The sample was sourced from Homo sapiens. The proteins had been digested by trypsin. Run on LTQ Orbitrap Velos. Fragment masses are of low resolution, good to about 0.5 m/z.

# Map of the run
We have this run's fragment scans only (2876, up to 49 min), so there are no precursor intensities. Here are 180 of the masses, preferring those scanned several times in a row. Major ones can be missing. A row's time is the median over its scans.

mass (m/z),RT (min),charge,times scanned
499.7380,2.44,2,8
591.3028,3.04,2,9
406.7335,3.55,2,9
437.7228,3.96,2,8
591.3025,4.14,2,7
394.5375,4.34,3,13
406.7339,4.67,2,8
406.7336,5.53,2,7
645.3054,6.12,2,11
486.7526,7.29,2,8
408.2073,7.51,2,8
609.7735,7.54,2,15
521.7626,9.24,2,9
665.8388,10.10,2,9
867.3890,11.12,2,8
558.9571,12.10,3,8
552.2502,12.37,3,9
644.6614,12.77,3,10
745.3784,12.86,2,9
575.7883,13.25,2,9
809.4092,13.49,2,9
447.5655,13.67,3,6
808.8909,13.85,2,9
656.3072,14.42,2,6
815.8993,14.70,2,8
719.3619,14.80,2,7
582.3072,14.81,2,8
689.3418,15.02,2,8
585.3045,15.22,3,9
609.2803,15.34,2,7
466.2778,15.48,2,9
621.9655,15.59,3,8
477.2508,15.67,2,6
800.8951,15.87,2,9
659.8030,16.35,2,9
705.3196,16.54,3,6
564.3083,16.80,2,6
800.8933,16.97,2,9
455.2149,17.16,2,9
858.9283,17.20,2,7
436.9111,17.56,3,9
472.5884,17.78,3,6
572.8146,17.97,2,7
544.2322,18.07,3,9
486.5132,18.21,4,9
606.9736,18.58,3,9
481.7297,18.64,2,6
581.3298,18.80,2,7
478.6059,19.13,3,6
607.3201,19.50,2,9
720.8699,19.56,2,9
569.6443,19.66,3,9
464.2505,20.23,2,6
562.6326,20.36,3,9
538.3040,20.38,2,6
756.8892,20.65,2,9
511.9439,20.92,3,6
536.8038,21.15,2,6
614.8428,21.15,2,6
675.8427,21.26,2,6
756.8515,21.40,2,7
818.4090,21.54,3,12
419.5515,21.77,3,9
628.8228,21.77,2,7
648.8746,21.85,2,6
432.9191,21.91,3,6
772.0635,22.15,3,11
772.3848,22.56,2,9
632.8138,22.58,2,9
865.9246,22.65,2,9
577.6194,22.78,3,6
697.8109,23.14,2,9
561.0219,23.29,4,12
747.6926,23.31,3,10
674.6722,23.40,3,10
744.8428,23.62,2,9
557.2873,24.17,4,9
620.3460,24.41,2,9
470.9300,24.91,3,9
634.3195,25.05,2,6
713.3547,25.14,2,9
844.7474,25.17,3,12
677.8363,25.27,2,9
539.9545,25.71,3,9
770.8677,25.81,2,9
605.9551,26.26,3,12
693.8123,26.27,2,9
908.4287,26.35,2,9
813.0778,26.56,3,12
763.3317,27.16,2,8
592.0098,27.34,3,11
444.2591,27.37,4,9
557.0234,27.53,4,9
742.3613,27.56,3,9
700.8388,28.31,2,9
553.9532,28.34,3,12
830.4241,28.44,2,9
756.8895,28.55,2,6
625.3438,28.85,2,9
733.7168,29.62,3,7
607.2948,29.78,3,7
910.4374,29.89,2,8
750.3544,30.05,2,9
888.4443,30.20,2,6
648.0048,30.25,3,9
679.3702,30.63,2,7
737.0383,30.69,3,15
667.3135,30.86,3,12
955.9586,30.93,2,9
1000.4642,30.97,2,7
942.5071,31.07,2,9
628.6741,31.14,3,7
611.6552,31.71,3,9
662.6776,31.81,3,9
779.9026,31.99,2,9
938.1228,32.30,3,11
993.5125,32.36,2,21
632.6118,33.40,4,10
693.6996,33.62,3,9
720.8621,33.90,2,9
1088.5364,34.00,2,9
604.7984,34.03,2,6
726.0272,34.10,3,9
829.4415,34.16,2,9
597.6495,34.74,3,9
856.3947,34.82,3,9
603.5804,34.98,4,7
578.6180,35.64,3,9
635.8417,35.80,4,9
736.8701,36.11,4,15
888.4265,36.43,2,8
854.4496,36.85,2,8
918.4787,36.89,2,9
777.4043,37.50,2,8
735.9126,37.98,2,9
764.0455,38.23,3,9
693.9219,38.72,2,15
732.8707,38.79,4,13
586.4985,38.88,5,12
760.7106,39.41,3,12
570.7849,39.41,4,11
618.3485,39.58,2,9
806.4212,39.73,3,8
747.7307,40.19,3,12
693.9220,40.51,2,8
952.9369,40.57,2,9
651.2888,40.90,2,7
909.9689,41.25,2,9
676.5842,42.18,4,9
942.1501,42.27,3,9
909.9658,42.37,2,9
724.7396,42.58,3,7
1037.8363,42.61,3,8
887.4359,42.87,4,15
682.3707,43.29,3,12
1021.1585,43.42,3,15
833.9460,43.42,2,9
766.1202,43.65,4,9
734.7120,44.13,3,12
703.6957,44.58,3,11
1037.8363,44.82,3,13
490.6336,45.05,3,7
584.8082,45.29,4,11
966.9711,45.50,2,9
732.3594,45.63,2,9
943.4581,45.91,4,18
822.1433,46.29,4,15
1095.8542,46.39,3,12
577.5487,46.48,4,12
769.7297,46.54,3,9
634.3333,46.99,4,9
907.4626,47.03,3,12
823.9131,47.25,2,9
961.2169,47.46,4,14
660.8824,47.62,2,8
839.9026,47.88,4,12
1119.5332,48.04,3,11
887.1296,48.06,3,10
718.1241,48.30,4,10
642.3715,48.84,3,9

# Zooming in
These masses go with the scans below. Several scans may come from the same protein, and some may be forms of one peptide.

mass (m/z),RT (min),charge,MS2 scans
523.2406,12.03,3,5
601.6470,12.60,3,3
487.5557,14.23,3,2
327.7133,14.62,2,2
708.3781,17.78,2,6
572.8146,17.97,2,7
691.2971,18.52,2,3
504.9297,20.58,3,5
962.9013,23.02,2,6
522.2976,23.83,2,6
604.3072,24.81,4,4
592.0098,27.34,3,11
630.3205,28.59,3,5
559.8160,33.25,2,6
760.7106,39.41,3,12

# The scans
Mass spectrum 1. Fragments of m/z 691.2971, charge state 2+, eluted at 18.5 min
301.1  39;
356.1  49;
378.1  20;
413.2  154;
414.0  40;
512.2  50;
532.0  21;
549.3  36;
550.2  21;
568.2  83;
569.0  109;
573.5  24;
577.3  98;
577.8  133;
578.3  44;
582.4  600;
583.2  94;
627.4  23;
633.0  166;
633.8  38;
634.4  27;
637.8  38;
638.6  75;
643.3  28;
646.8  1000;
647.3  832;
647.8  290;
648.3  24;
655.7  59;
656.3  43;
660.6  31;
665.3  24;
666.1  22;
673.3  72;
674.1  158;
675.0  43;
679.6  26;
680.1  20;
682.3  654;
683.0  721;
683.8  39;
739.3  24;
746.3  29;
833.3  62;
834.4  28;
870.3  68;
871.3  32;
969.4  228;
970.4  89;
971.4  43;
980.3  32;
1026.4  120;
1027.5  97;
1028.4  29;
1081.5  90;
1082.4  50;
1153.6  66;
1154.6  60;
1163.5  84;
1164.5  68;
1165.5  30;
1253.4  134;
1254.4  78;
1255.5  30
Call: KGDTFSCMVGHEA (very high, 99%)
Ions assigned:
301.1: b3
356.1: y3
413.2: y4
414.0: y4 13C
512.2: y5
549.3: b5
582.4: b11 2+
627.4: y12 2+
643.3: y6
646.8: b12 2+
682.3: parent-H2O 2+
739.3: b7
746.3: y7
833.3: y8
834.4: y8 13C
870.3: b8
871.3: b8 13C
969.4: b9
970.4: b9 13C
980.3: y9
1026.4: b10
1027.5: b10 13C
1081.5: y10
1082.4: y10 13C
1163.5: b11
1164.5: b11 13C
1253.4: y12
1254.4: y12 13C

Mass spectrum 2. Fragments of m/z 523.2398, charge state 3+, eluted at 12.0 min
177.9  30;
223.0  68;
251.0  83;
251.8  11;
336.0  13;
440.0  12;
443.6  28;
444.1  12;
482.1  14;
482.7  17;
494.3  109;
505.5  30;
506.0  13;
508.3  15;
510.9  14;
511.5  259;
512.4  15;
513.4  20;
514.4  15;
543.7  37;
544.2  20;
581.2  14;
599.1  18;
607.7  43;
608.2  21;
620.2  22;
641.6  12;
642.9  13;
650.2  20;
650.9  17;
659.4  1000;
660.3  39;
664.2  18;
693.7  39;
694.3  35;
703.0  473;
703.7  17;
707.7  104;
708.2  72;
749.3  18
Call: YSCQVTHEGSTVEK (very high, 99%)
Ions assigned:
223.0: a2
251.0: b2
443.6: y8 2+
494.3: y9 2+ or b9-H2O 2+
543.7: y10 2+
607.7: y11 2+
620.2: y6
650.2: y12-H2O 2+
659.4: y12 2+
693.7: y13-H2O 2+
703.0: y13 2+

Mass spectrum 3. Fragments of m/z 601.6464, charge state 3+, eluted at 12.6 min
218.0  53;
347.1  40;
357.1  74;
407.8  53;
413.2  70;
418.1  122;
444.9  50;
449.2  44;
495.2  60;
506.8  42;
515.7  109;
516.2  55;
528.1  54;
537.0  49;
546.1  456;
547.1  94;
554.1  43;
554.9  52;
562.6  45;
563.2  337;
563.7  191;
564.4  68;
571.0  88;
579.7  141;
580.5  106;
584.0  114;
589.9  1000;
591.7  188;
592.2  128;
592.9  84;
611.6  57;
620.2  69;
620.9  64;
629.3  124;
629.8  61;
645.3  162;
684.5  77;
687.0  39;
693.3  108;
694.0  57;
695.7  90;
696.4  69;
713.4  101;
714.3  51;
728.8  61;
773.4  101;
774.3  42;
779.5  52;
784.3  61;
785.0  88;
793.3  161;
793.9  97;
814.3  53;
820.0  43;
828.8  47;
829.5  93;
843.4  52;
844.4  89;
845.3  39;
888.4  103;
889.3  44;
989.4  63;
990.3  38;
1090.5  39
Call: GKQVGSGVTTDQVQAEAK (very high, 99%)
Ions assigned:
347.1: y3
357.1: b8 2+
407.8: b9 2+
413.2: b4
418.1: y4
495.2: y9 2+
515.7: b11 2+
546.1: y10 2+ or y5
571.0: b12-H2O 2+
579.7: b12 2+
629.3: b13 2+
645.3: y6
693.3: b14 2+
695.7: y14 2+
713.4: b8
714.3: b8 13C
728.8: b15 2+
773.4: y7
774.3: y7 13C
793.3: b16 2+
814.3: b9
828.8: b17 2+
888.4: y8
889.3: y8 13C
989.4: y9
990.3: y9 13C
1090.5: y10

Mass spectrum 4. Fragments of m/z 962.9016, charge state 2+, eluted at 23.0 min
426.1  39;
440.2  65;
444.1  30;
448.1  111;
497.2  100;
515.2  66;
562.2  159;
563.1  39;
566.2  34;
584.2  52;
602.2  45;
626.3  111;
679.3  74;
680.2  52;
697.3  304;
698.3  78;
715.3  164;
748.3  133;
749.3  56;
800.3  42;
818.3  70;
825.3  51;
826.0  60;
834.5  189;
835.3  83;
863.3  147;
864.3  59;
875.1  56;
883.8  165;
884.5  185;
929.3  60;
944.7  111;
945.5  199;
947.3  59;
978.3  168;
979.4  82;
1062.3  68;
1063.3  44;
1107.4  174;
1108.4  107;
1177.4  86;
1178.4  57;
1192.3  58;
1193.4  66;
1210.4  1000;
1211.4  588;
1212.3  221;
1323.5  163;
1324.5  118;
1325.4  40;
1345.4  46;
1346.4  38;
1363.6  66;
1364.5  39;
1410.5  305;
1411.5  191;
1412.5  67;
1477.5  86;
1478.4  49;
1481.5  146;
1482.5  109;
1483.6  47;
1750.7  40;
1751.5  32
Call: SAVGEASICEDDWNSGER (very high, 99%)
Ions assigned:
426.1: b5-H2O
444.1: b5
448.1: y4
497.2: b6-H2O
515.2: b6
562.2: y5
563.1: y5 13C
584.2: b7-H2O
602.2: b7
697.3: b8-H2O
715.3: b8
748.3: y6
749.3: y6 13C
800.3: b9-H2O
818.3: b9
825.3: y15-H2O 2+
834.5: y15 2+
863.3: y7
864.3: y7 13C
883.8: y16 2+
929.3: b10-H2O
947.3: b10
978.3: y8
979.4: y8 13C
1062.3: b11
1063.3: b11 13C
1107.4: y9
1108.4: y9 13C
1177.4: b12
1178.4: b12 13C
1192.3: y10-H2O
1193.4: y10-NH3
1210.4: y10
1211.4: y10 13C
1323.5: y11
1324.5: y11 13C
1345.4: b13-H2O
1346.4: b13-H2O 13C
1363.6: b13
1364.5: b13 13C
1410.5: y12
1411.5: y12 13C
1477.5: b14
1478.4: b14 13C
1481.5: y13
1482.5: y13 13C
1750.7: b17
1751.5: b17 13C

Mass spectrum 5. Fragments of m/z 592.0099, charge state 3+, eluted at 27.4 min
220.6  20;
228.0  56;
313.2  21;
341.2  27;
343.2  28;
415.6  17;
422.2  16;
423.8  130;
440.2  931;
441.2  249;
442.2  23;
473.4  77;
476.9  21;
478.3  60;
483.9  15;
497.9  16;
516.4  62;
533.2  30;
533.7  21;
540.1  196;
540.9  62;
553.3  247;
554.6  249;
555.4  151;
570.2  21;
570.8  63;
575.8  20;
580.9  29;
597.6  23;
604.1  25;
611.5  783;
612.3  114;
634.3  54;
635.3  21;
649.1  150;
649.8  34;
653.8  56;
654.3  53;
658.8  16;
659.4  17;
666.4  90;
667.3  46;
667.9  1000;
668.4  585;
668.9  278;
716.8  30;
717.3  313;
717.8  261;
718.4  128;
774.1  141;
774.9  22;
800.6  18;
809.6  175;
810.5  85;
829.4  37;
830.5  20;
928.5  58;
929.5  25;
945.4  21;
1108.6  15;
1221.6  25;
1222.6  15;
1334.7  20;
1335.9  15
Call: GVALHRPDVYLLPPAR (very high, 99%)
Ions assigned:
220.6: y4 2+
228.0: b3
313.2: a4
341.2: b4
343.2: y3
423.8: b8 2+
440.2: y4
441.2: y4 13C
473.4: b9 2+
478.3: b5
516.4: y13 3+
540.1: y14 3+
553.3: y5
554.6: b10 2+
570.8: y10 2+
611.5: b11 2+
634.3: b6
635.3: b6 13C
649.1: y11 2+
666.4: y6
667.3: y6 13C
667.9: b12 2+
717.3: y12 2+
774.1: y13 2+
809.6: y14 2+
829.4: y7
830.5: y7 13C
928.5: y8
929.5: y8 13C
945.4: b9
1108.6: b10
1221.6: b11
1222.6: b11 13C
1334.7: b12
1335.9: b12 13C

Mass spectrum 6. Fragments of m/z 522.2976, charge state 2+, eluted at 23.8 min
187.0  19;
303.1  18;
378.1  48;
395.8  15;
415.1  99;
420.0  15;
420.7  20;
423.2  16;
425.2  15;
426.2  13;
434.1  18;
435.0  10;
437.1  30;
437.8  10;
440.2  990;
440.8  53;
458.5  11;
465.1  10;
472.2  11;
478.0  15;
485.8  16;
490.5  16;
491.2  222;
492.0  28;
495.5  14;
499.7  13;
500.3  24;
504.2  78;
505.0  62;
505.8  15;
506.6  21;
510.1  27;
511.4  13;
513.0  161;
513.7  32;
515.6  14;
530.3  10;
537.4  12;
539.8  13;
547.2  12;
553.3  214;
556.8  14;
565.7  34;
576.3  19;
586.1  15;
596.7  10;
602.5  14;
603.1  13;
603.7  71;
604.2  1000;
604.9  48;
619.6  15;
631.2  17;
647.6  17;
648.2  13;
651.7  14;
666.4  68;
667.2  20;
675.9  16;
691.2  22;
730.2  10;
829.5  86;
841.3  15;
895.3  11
Compared with scan 5, this peptide measures about 730.43 Da lighter. The peaks in common include scan 5's y4, y5, y6 and y7. Shifted by that mass: that scan's b10 to 378.1 (b3 here), b11 to 491.2 (b4 here), b12 to 604.2 (b5 here).
Call: DVYLLPPAR (very high, 99%)
Ions assigned:
378.1: b3
415.1: y7 2+
440.2: y4
491.2: b4
492.0: b4 13C
513.0: parent-H2O 2+
553.3: y5
604.2: b5
666.4: y6
667.2: y6 13C
829.5: y7

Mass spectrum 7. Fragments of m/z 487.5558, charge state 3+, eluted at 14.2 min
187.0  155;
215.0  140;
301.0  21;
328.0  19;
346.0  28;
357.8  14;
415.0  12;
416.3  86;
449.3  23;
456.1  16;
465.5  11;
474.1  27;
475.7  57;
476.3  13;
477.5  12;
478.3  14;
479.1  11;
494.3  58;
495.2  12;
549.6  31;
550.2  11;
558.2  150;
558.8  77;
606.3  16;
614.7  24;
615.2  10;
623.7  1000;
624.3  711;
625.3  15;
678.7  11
Call: DVMQGTDEHVVCK (very high, 99%)
Ions assigned:
187.0: a2
215.0: b2
346.0: b3
416.3: y11 3+
449.3: y12 3+
474.1: b4
494.3: y9 2+
558.2: y10 2+
614.7: y11-H2O 2+
623.7: y11 2+

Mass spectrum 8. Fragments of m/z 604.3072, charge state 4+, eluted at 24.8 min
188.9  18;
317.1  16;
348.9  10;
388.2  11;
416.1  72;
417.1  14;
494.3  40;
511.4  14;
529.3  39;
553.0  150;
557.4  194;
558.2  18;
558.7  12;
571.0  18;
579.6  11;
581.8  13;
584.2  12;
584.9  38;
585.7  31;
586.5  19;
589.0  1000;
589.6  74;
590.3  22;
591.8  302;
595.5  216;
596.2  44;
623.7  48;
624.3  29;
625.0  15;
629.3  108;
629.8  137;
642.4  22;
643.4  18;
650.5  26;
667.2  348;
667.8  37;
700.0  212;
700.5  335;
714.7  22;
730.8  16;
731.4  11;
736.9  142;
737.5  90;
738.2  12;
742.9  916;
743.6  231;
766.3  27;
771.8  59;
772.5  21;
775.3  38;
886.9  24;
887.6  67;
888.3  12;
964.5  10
Call: TSQVLLPSKDVMQGTDEHVVCK (very high, 99%)
Ions assigned:
416.1: b4
417.1: b4 13C
494.3: y9 2+
529.3: b5
584.9: b11 2+
591.8: y16 3+
629.3: y17 3+
642.4: b6
650.5: b12 2+
667.2: y18 3+
700.5: y19 3+
714.7: b13 2+
742.9: b14 2+ or y20 3+
771.8: y21 3+
886.9: y16 2+

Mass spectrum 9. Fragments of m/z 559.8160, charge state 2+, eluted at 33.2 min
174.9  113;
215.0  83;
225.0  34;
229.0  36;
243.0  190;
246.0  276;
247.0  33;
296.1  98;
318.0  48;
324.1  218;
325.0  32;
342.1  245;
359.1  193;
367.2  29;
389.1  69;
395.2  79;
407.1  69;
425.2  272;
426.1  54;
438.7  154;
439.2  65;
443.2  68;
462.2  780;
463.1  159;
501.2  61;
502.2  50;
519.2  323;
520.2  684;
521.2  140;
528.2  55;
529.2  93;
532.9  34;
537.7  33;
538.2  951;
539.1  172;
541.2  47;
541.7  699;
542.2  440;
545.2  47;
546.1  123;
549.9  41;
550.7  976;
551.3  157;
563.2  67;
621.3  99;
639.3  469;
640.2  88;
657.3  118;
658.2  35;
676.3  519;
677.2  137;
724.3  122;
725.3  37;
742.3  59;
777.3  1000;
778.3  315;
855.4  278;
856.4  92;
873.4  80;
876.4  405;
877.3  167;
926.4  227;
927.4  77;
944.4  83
Call: ELVTLTCLAR (very high, 99%)
Ions assigned:
174.9: y1
215.0: a2
225.0: b2-H2O
229.0: y2-NH3
243.0: b2
246.0: y2
324.1: b3-H2O
342.1: b3
359.1: y3
389.1: y7 2+
425.2: b4-H2O
426.1: b4-H2O 13C
438.7: y8 2+
443.2: b4
462.2: y4
463.1: y4 13C
528.2: a5
538.2: b5-H2O
539.1: b5-H2O 13C
545.2: y5-H2O
546.1: y5-NH3
550.7: parent-H2O 2+
563.2: y5
639.3: b6-H2O
640.2: b6-H2O 13C
657.3: b6
676.3: y6
677.2: y6 13C
742.3: b7-H2O
777.3: y7
778.3: y7 13C
855.4: b8-H2O
856.4: b8-H2O 13C
873.4: b8
876.4: y8
877.3: y8 13C
926.4: b9-H2O
944.4: b9

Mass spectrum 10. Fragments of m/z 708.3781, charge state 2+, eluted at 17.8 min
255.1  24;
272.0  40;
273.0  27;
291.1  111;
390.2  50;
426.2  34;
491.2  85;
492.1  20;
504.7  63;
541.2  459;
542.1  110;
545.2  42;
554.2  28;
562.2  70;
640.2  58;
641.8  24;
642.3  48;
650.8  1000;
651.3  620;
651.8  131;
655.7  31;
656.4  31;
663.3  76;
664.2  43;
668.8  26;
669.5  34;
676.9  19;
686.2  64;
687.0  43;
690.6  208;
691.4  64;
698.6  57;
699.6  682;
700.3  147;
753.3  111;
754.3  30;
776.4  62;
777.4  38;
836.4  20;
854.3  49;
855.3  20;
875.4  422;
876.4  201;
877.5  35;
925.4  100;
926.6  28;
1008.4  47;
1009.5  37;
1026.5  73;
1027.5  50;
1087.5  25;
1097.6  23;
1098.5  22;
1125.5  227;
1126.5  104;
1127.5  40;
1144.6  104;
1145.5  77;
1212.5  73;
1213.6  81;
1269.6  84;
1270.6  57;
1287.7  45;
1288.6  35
Call: DRGPDVLTATVSGK (very high, 99%)
Ions assigned:
255.1: b2-NH3
272.0: b2
291.1: y3
390.2: y4
426.2: b4
491.2: y5
492.1: y5 13C
541.2: b5
542.1: b5 13C
545.2: y6-NH3
562.2: y6
640.2: b6
650.8: y13 2+
663.3: y7
664.2: y7 13C
699.6: parent-H2O 2+
753.3: b7
754.3: b7 13C
776.4: y8
777.4: y8 13C
836.4: b8-H2O
854.3: b8
855.3: b8 13C
875.4: y9
876.4: y9 13C
925.4: b9
926.6: b9 13C
1008.4: b10-H2O
1026.5: b10
1027.5: b10 13C
1087.5: y11
1097.6: a11
1125.5: b11
1144.6: y12
1145.5: y12 13C
1212.5: b12
1269.6: b13
1270.6: b13 13C

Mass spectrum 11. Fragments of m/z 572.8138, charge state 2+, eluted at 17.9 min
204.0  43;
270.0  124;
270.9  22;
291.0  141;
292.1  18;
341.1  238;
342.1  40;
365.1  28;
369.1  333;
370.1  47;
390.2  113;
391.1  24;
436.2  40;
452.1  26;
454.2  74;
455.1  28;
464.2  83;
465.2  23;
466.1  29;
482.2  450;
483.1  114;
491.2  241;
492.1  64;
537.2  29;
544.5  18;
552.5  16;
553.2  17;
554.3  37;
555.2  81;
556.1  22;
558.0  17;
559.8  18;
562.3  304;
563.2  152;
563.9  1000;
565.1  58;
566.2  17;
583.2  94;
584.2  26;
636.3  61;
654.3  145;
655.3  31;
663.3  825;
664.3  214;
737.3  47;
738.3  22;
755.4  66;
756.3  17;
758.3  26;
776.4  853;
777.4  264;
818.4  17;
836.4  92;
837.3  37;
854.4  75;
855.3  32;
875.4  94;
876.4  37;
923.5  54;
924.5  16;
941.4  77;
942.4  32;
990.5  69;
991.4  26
Compared with scan 10, this peptide measures about 271.13 Da lighter. Recurring here: scan 10's y3, y4, y5, y6, y7, y8 and y9. Shifted by that mass: that scan's b5 to 270.0 (b3 here), b6 to 369.1 (b4 here), b7 to 482.2 (b5 here), b8 to 583.2 (b6 here), b9 to 654.3 (b7 here).
Call: GPDVLTATVSGK (very high, 99%)
Ions assigned:
204.0: y2
270.0: b3
291.0: y3
341.1: a4
369.1: b4
370.1: b4 13C
390.2: y4
391.1: y4 13C
454.2: a5
464.2: b5-H2O
482.2: b5
483.1: b5 13C
491.2: y5
492.1: y5 13C
562.3: y6
563.2: y6 13C
563.9: parent-H2O 2+
583.2: b6
584.2: b6 13C
636.3: b7-H2O
654.3: b7
655.3: b7 13C
663.3: y7
664.3: y7 13C
737.3: b8-H2O
738.3: b8-H2O 13C
755.4: b8
756.3: b8 13C
758.3: y8-H2O
776.4: y8
777.4: y8 13C
836.4: b9-H2O
837.3: b9-H2O 13C
854.4: b9
855.3: b9 13C
875.4: y9
876.4: y9 13C
923.5: b10-H2O
924.5: b10-H2O 13C
941.4: b10
942.4: b10 13C
990.5: y10
991.4: y10 13C

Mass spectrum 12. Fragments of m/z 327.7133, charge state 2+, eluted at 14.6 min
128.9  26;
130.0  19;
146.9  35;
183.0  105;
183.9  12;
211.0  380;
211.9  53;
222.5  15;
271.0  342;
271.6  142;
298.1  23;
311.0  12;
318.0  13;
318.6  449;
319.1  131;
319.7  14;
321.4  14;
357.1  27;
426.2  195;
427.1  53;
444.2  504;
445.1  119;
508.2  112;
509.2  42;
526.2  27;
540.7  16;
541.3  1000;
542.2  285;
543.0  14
Call: not identified

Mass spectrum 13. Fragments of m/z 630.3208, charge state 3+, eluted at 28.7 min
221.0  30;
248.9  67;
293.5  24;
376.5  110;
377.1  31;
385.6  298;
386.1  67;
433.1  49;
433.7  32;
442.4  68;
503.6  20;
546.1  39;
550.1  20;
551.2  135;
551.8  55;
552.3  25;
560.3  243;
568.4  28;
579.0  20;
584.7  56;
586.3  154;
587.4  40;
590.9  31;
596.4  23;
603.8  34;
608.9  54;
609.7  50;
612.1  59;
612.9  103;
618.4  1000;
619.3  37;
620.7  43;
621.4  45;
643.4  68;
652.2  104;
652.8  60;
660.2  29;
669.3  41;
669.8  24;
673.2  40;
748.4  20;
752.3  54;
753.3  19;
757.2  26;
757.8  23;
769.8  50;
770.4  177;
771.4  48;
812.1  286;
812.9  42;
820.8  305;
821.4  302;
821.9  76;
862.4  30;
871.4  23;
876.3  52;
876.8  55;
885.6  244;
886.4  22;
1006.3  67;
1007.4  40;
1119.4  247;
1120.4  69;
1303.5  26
Call: FTCTVTHTDLPSPLKQT (very high, 99%)
Ions assigned:
221.0: a2
385.6: y7 2+
442.4: y8 2+
503.6: b9 2+
551.2: b10-H2O 2+
560.3: b10 2+
568.4: y5-H2O
586.3: y5
587.4: y5 13C
608.9: b11 2+
618.4: y11 2+
652.2: b12 2+
669.3: y12 2+
673.2: y6
752.3: y7-H2O
757.2: b14 2+
770.4: y7
771.4: y7 13C
812.1: y15-H2O 2+ or b15-H2O 2+
820.8: y15 2+
871.4: y16 2+
885.6: b16 2+
1006.3: b9
1007.4: b9 13C
1119.4: b10
1120.4: b10 13C
1303.5: b12

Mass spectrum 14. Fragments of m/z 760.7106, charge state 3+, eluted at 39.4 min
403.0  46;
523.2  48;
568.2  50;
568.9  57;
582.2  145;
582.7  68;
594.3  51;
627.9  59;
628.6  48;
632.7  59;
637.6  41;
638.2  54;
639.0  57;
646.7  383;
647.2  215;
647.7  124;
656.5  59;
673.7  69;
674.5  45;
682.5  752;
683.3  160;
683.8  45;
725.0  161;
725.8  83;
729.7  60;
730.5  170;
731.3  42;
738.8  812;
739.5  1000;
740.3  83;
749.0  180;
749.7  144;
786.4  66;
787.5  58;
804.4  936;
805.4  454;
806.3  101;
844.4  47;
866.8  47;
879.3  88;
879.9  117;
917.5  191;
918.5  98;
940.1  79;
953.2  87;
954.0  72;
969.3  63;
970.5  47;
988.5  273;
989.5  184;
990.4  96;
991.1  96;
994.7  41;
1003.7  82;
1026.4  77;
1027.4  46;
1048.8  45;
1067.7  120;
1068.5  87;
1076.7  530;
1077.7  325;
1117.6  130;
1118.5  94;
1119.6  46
Relative to scan 1, the neutral mass is about 898.53 Da heavier. Shared peaks include scan 1's b9, b10, b11 2+ and b12 2+. Shifted by that mass, divided by the ion's charge: that scan's y12 2+ to 1076.7 (y20 2+ here).
Call: KGDTFSCMVGHEALPLAFTQK (very high, 99%)
Ions assigned:
523.2: y4
582.2: b11 2+
594.3: y5
627.9: y11 2+
646.7: b12 2+
656.5: y12 2+
682.5: b13 2+
738.8: b14 2+
786.4: y7-H2O
804.4: y7
805.4: y7 13C
879.9: b17 2+
917.5: y8
918.5: y8 13C
940.1: y17 2+
953.2: b18 2+
969.3: b9
988.5: y9
989.5: y9 13C
1003.7: b19 2+
1026.4: b10
1027.4: b10 13C
1067.7: b20 2+ or y20-H2O 2+
1076.7: y20 2+
1117.6: y10
1118.5: y10 13C

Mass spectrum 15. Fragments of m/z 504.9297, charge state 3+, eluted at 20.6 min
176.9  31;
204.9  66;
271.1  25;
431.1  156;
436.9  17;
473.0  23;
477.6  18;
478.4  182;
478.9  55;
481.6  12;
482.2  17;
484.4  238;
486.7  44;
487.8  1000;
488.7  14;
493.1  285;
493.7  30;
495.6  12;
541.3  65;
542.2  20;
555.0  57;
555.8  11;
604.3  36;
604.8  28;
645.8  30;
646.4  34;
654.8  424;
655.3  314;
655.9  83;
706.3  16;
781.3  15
Call: TCTVTHTDLPSPLK (moderate, 80%)
Ions assigned:
176.9: a2
204.9: b2
271.1: y5 2+
431.1: y12-H2O 3+
486.7: b9 2+
541.3: y5
542.2: y5 13C
555.0: y10 2+
604.3: y11 2+
645.8: y12-H2O 2+
654.8: y12 2+

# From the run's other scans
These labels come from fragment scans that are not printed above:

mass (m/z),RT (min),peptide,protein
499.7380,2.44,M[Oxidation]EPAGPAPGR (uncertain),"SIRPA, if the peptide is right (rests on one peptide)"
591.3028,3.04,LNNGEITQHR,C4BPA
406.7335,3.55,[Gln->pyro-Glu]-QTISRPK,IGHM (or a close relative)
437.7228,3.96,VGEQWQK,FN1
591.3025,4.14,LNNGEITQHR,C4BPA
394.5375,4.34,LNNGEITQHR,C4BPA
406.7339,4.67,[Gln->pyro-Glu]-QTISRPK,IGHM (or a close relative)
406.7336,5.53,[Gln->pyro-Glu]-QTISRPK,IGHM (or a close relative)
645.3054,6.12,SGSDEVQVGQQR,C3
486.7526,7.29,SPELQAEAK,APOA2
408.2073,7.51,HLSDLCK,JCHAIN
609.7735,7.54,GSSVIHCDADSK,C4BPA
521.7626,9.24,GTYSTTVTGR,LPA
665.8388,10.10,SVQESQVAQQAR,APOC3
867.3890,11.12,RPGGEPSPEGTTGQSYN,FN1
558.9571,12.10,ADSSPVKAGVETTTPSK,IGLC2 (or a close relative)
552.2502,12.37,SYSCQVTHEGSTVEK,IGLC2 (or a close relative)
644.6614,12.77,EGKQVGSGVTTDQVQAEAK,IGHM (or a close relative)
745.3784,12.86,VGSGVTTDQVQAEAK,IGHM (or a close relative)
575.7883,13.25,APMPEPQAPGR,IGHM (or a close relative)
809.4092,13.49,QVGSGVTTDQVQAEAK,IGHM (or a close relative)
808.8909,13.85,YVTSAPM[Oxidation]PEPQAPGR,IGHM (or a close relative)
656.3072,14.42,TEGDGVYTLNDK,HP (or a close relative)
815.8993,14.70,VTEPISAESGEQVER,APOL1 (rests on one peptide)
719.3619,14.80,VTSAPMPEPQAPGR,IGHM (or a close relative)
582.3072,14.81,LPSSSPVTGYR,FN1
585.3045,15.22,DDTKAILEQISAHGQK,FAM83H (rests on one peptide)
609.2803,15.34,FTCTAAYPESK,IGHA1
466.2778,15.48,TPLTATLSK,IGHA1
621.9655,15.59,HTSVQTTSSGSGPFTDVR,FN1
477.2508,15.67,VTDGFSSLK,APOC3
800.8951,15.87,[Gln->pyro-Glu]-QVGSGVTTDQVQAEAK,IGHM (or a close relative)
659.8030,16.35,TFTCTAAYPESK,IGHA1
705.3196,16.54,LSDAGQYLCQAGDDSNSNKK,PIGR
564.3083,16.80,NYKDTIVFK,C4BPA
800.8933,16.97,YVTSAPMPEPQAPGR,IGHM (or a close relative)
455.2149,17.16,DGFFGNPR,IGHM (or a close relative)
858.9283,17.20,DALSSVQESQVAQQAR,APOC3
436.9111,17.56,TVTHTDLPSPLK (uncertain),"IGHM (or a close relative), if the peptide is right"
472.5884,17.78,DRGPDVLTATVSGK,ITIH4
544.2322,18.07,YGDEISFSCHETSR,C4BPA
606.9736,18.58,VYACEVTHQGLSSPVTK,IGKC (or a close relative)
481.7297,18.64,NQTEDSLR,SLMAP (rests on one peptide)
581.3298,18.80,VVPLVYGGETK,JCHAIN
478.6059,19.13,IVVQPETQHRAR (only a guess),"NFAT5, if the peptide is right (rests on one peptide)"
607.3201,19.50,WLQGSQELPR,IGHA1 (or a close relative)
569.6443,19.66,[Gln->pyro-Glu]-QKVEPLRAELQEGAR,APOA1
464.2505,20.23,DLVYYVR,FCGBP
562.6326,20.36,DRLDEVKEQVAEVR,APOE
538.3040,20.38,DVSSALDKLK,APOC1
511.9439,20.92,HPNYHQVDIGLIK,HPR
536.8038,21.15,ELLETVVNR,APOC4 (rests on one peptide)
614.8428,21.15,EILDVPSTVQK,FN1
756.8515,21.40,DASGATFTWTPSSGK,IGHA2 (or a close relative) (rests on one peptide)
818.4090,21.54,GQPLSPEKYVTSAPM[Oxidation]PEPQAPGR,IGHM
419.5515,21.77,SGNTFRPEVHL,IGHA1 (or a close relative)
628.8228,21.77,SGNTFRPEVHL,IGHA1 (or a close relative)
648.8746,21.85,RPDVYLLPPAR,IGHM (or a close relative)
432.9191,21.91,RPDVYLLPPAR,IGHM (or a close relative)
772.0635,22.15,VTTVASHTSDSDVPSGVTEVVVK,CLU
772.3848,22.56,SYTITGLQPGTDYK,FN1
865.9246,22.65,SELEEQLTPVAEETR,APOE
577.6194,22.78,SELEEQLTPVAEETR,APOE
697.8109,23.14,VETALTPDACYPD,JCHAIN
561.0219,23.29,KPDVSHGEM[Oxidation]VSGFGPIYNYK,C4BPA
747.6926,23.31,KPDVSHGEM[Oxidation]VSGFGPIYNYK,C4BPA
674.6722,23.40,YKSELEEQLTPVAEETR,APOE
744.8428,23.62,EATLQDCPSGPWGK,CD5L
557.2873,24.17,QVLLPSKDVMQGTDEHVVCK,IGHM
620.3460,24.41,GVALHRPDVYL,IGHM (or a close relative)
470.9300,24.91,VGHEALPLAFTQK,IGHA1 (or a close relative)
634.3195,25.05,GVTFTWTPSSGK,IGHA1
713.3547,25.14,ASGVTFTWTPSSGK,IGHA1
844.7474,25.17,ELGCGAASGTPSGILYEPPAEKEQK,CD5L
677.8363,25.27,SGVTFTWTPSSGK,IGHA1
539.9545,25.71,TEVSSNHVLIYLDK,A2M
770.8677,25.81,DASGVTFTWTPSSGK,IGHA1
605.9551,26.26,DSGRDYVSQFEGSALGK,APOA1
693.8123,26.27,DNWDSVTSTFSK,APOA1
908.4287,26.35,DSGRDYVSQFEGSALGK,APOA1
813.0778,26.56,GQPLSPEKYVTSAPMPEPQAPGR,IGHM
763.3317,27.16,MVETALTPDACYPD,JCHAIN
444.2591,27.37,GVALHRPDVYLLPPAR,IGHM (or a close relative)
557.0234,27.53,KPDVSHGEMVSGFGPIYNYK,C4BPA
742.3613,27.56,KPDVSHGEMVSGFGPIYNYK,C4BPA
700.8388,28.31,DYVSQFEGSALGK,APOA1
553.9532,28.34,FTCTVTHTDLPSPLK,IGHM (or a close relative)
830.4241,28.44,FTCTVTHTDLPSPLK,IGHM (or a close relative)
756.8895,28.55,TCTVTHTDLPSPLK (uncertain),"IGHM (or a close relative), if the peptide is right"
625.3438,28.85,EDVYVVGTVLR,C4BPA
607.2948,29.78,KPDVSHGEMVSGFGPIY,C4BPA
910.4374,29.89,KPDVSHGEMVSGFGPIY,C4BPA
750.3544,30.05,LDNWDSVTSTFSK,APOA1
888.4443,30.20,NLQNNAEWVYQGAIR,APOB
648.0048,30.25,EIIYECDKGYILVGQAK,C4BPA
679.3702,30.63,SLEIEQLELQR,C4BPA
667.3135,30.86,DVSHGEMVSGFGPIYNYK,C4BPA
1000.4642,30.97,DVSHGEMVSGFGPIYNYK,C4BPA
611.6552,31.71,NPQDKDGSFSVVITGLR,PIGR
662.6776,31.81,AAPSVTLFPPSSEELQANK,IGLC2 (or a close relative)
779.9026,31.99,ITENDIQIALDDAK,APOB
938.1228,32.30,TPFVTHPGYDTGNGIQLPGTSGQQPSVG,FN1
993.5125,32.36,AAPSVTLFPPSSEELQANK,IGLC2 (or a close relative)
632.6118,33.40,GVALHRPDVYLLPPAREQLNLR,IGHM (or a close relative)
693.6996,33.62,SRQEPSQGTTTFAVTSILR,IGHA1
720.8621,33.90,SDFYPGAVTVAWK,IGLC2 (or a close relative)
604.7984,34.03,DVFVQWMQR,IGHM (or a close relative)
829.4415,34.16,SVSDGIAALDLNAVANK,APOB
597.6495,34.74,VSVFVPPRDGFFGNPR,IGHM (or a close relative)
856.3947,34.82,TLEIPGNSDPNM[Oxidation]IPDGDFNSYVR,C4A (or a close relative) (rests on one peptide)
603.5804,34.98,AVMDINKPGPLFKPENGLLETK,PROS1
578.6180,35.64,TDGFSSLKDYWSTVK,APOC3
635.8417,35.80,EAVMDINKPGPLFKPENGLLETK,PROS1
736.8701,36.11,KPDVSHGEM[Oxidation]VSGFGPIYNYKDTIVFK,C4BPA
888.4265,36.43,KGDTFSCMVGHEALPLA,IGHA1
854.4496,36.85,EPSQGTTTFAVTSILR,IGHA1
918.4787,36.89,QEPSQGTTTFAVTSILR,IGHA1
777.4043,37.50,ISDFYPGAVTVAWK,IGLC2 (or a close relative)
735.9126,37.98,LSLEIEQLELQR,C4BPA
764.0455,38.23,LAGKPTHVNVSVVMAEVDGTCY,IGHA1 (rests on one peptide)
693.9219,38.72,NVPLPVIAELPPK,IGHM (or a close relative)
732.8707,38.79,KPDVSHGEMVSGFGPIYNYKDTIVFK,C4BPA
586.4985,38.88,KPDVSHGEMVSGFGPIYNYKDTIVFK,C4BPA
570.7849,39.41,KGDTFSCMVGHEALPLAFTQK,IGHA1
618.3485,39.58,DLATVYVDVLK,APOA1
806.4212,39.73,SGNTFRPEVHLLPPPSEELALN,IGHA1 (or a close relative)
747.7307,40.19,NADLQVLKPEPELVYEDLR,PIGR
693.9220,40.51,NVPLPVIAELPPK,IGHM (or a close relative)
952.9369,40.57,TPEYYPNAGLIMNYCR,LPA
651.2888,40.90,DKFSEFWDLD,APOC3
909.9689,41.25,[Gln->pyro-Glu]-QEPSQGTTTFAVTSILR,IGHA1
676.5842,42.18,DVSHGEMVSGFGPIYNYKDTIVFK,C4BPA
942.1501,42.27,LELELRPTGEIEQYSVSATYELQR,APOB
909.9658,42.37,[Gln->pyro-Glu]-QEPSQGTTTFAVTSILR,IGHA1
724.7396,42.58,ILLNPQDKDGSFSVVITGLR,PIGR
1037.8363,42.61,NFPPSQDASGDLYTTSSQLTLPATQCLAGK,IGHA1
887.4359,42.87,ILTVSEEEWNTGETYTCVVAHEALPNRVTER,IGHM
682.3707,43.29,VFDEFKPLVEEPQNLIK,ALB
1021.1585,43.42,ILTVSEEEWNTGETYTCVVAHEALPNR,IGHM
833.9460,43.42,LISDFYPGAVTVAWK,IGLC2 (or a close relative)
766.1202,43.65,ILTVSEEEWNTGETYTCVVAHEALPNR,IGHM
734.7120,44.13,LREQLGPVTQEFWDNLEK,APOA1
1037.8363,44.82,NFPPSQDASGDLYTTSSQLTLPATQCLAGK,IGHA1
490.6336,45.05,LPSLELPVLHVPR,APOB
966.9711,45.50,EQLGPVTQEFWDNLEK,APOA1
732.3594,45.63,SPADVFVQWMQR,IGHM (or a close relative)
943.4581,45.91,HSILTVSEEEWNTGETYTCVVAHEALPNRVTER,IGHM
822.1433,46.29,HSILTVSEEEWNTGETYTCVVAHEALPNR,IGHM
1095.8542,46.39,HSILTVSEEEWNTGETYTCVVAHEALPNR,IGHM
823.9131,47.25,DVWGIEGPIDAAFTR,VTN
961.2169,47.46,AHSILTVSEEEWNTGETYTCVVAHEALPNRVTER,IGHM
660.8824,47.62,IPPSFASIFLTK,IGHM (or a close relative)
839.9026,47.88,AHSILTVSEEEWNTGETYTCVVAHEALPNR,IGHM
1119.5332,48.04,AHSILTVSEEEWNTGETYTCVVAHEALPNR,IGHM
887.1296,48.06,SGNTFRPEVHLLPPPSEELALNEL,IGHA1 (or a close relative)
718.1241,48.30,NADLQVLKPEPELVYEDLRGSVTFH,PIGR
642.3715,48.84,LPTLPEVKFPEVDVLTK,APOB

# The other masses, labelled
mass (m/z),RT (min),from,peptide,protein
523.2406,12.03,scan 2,YSCQVTHEGSTVEK,IGLC2 (or a close relative)
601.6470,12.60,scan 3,GKQVGSGVTTDQVQAEAK,IGHM (or a close relative)
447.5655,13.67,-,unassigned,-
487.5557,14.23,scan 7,DVMQGTDEHVVCK,IGHM
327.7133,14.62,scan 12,unassigned,-
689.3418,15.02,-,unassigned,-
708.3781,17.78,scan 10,DRGPDVLTATVSGK,ITIH4
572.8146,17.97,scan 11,GPDVLTATVSGK,ITIH4
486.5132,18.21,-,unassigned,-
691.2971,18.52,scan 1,KGDTFSCMVGHEA,IGHA1
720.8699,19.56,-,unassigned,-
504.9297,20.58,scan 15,TCTVTHTDLPSPLK (uncertain),"IGHM (or a close relative), if the peptide is right"
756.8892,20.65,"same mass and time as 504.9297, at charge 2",TCTVTHTDLPSPLK (uncertain),"IGHM (or a close relative), if the peptide is right"
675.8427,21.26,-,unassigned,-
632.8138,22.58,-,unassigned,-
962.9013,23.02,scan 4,SAVGEASICEDDWNSGER,IGHM
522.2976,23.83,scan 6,DVYLLPPAR,IGHM (or a close relative)
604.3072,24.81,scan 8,TSQVLLPSKDVMQGTDEHVVCK,IGHM
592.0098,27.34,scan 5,GVALHRPDVYLLPPAR,IGHM (or a close relative)
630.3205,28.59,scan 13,FTCTVTHTDLPSPLKQT,IGHM (or a close relative)
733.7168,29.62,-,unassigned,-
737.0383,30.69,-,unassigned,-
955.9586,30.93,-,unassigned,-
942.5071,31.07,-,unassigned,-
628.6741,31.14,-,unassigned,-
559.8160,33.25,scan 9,ELVTLTCLAR,IGHA1 (or a close relative)
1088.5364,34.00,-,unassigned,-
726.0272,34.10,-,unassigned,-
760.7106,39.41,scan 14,KGDTFSCMVGHEALPLAFTQK,IGHA1
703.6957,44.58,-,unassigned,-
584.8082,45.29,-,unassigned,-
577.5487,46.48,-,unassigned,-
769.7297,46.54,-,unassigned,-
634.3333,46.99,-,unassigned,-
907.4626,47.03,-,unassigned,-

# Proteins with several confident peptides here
- Scans 1, 9 and 14: 3 peptides of Immunoglobulin heavy constant alpha 1 (IGHA1, P01876). These scans cover residues 244-253 and 307-327 of its 398 residues. 1 of the peptides could also come from a close relative.
- Scans 3, 4, 5, 6, 7, 8 and 13: 7 peptides of Immunoglobulin heavy constant mu (IGHM, P01871). These scans cover residues 68-89, 152-169, 283-317 and 323-338 of its 474 residues. 4 of the peptides could also come from a close relative. Scan 15 may belong here too.
- Scans 10 and 11: 2 peptides of Inter-alpha-trypsin inhibitor heavy chain H4 (ITIH4, Q14624). These scans cover residues 499-512 of its 930 residues.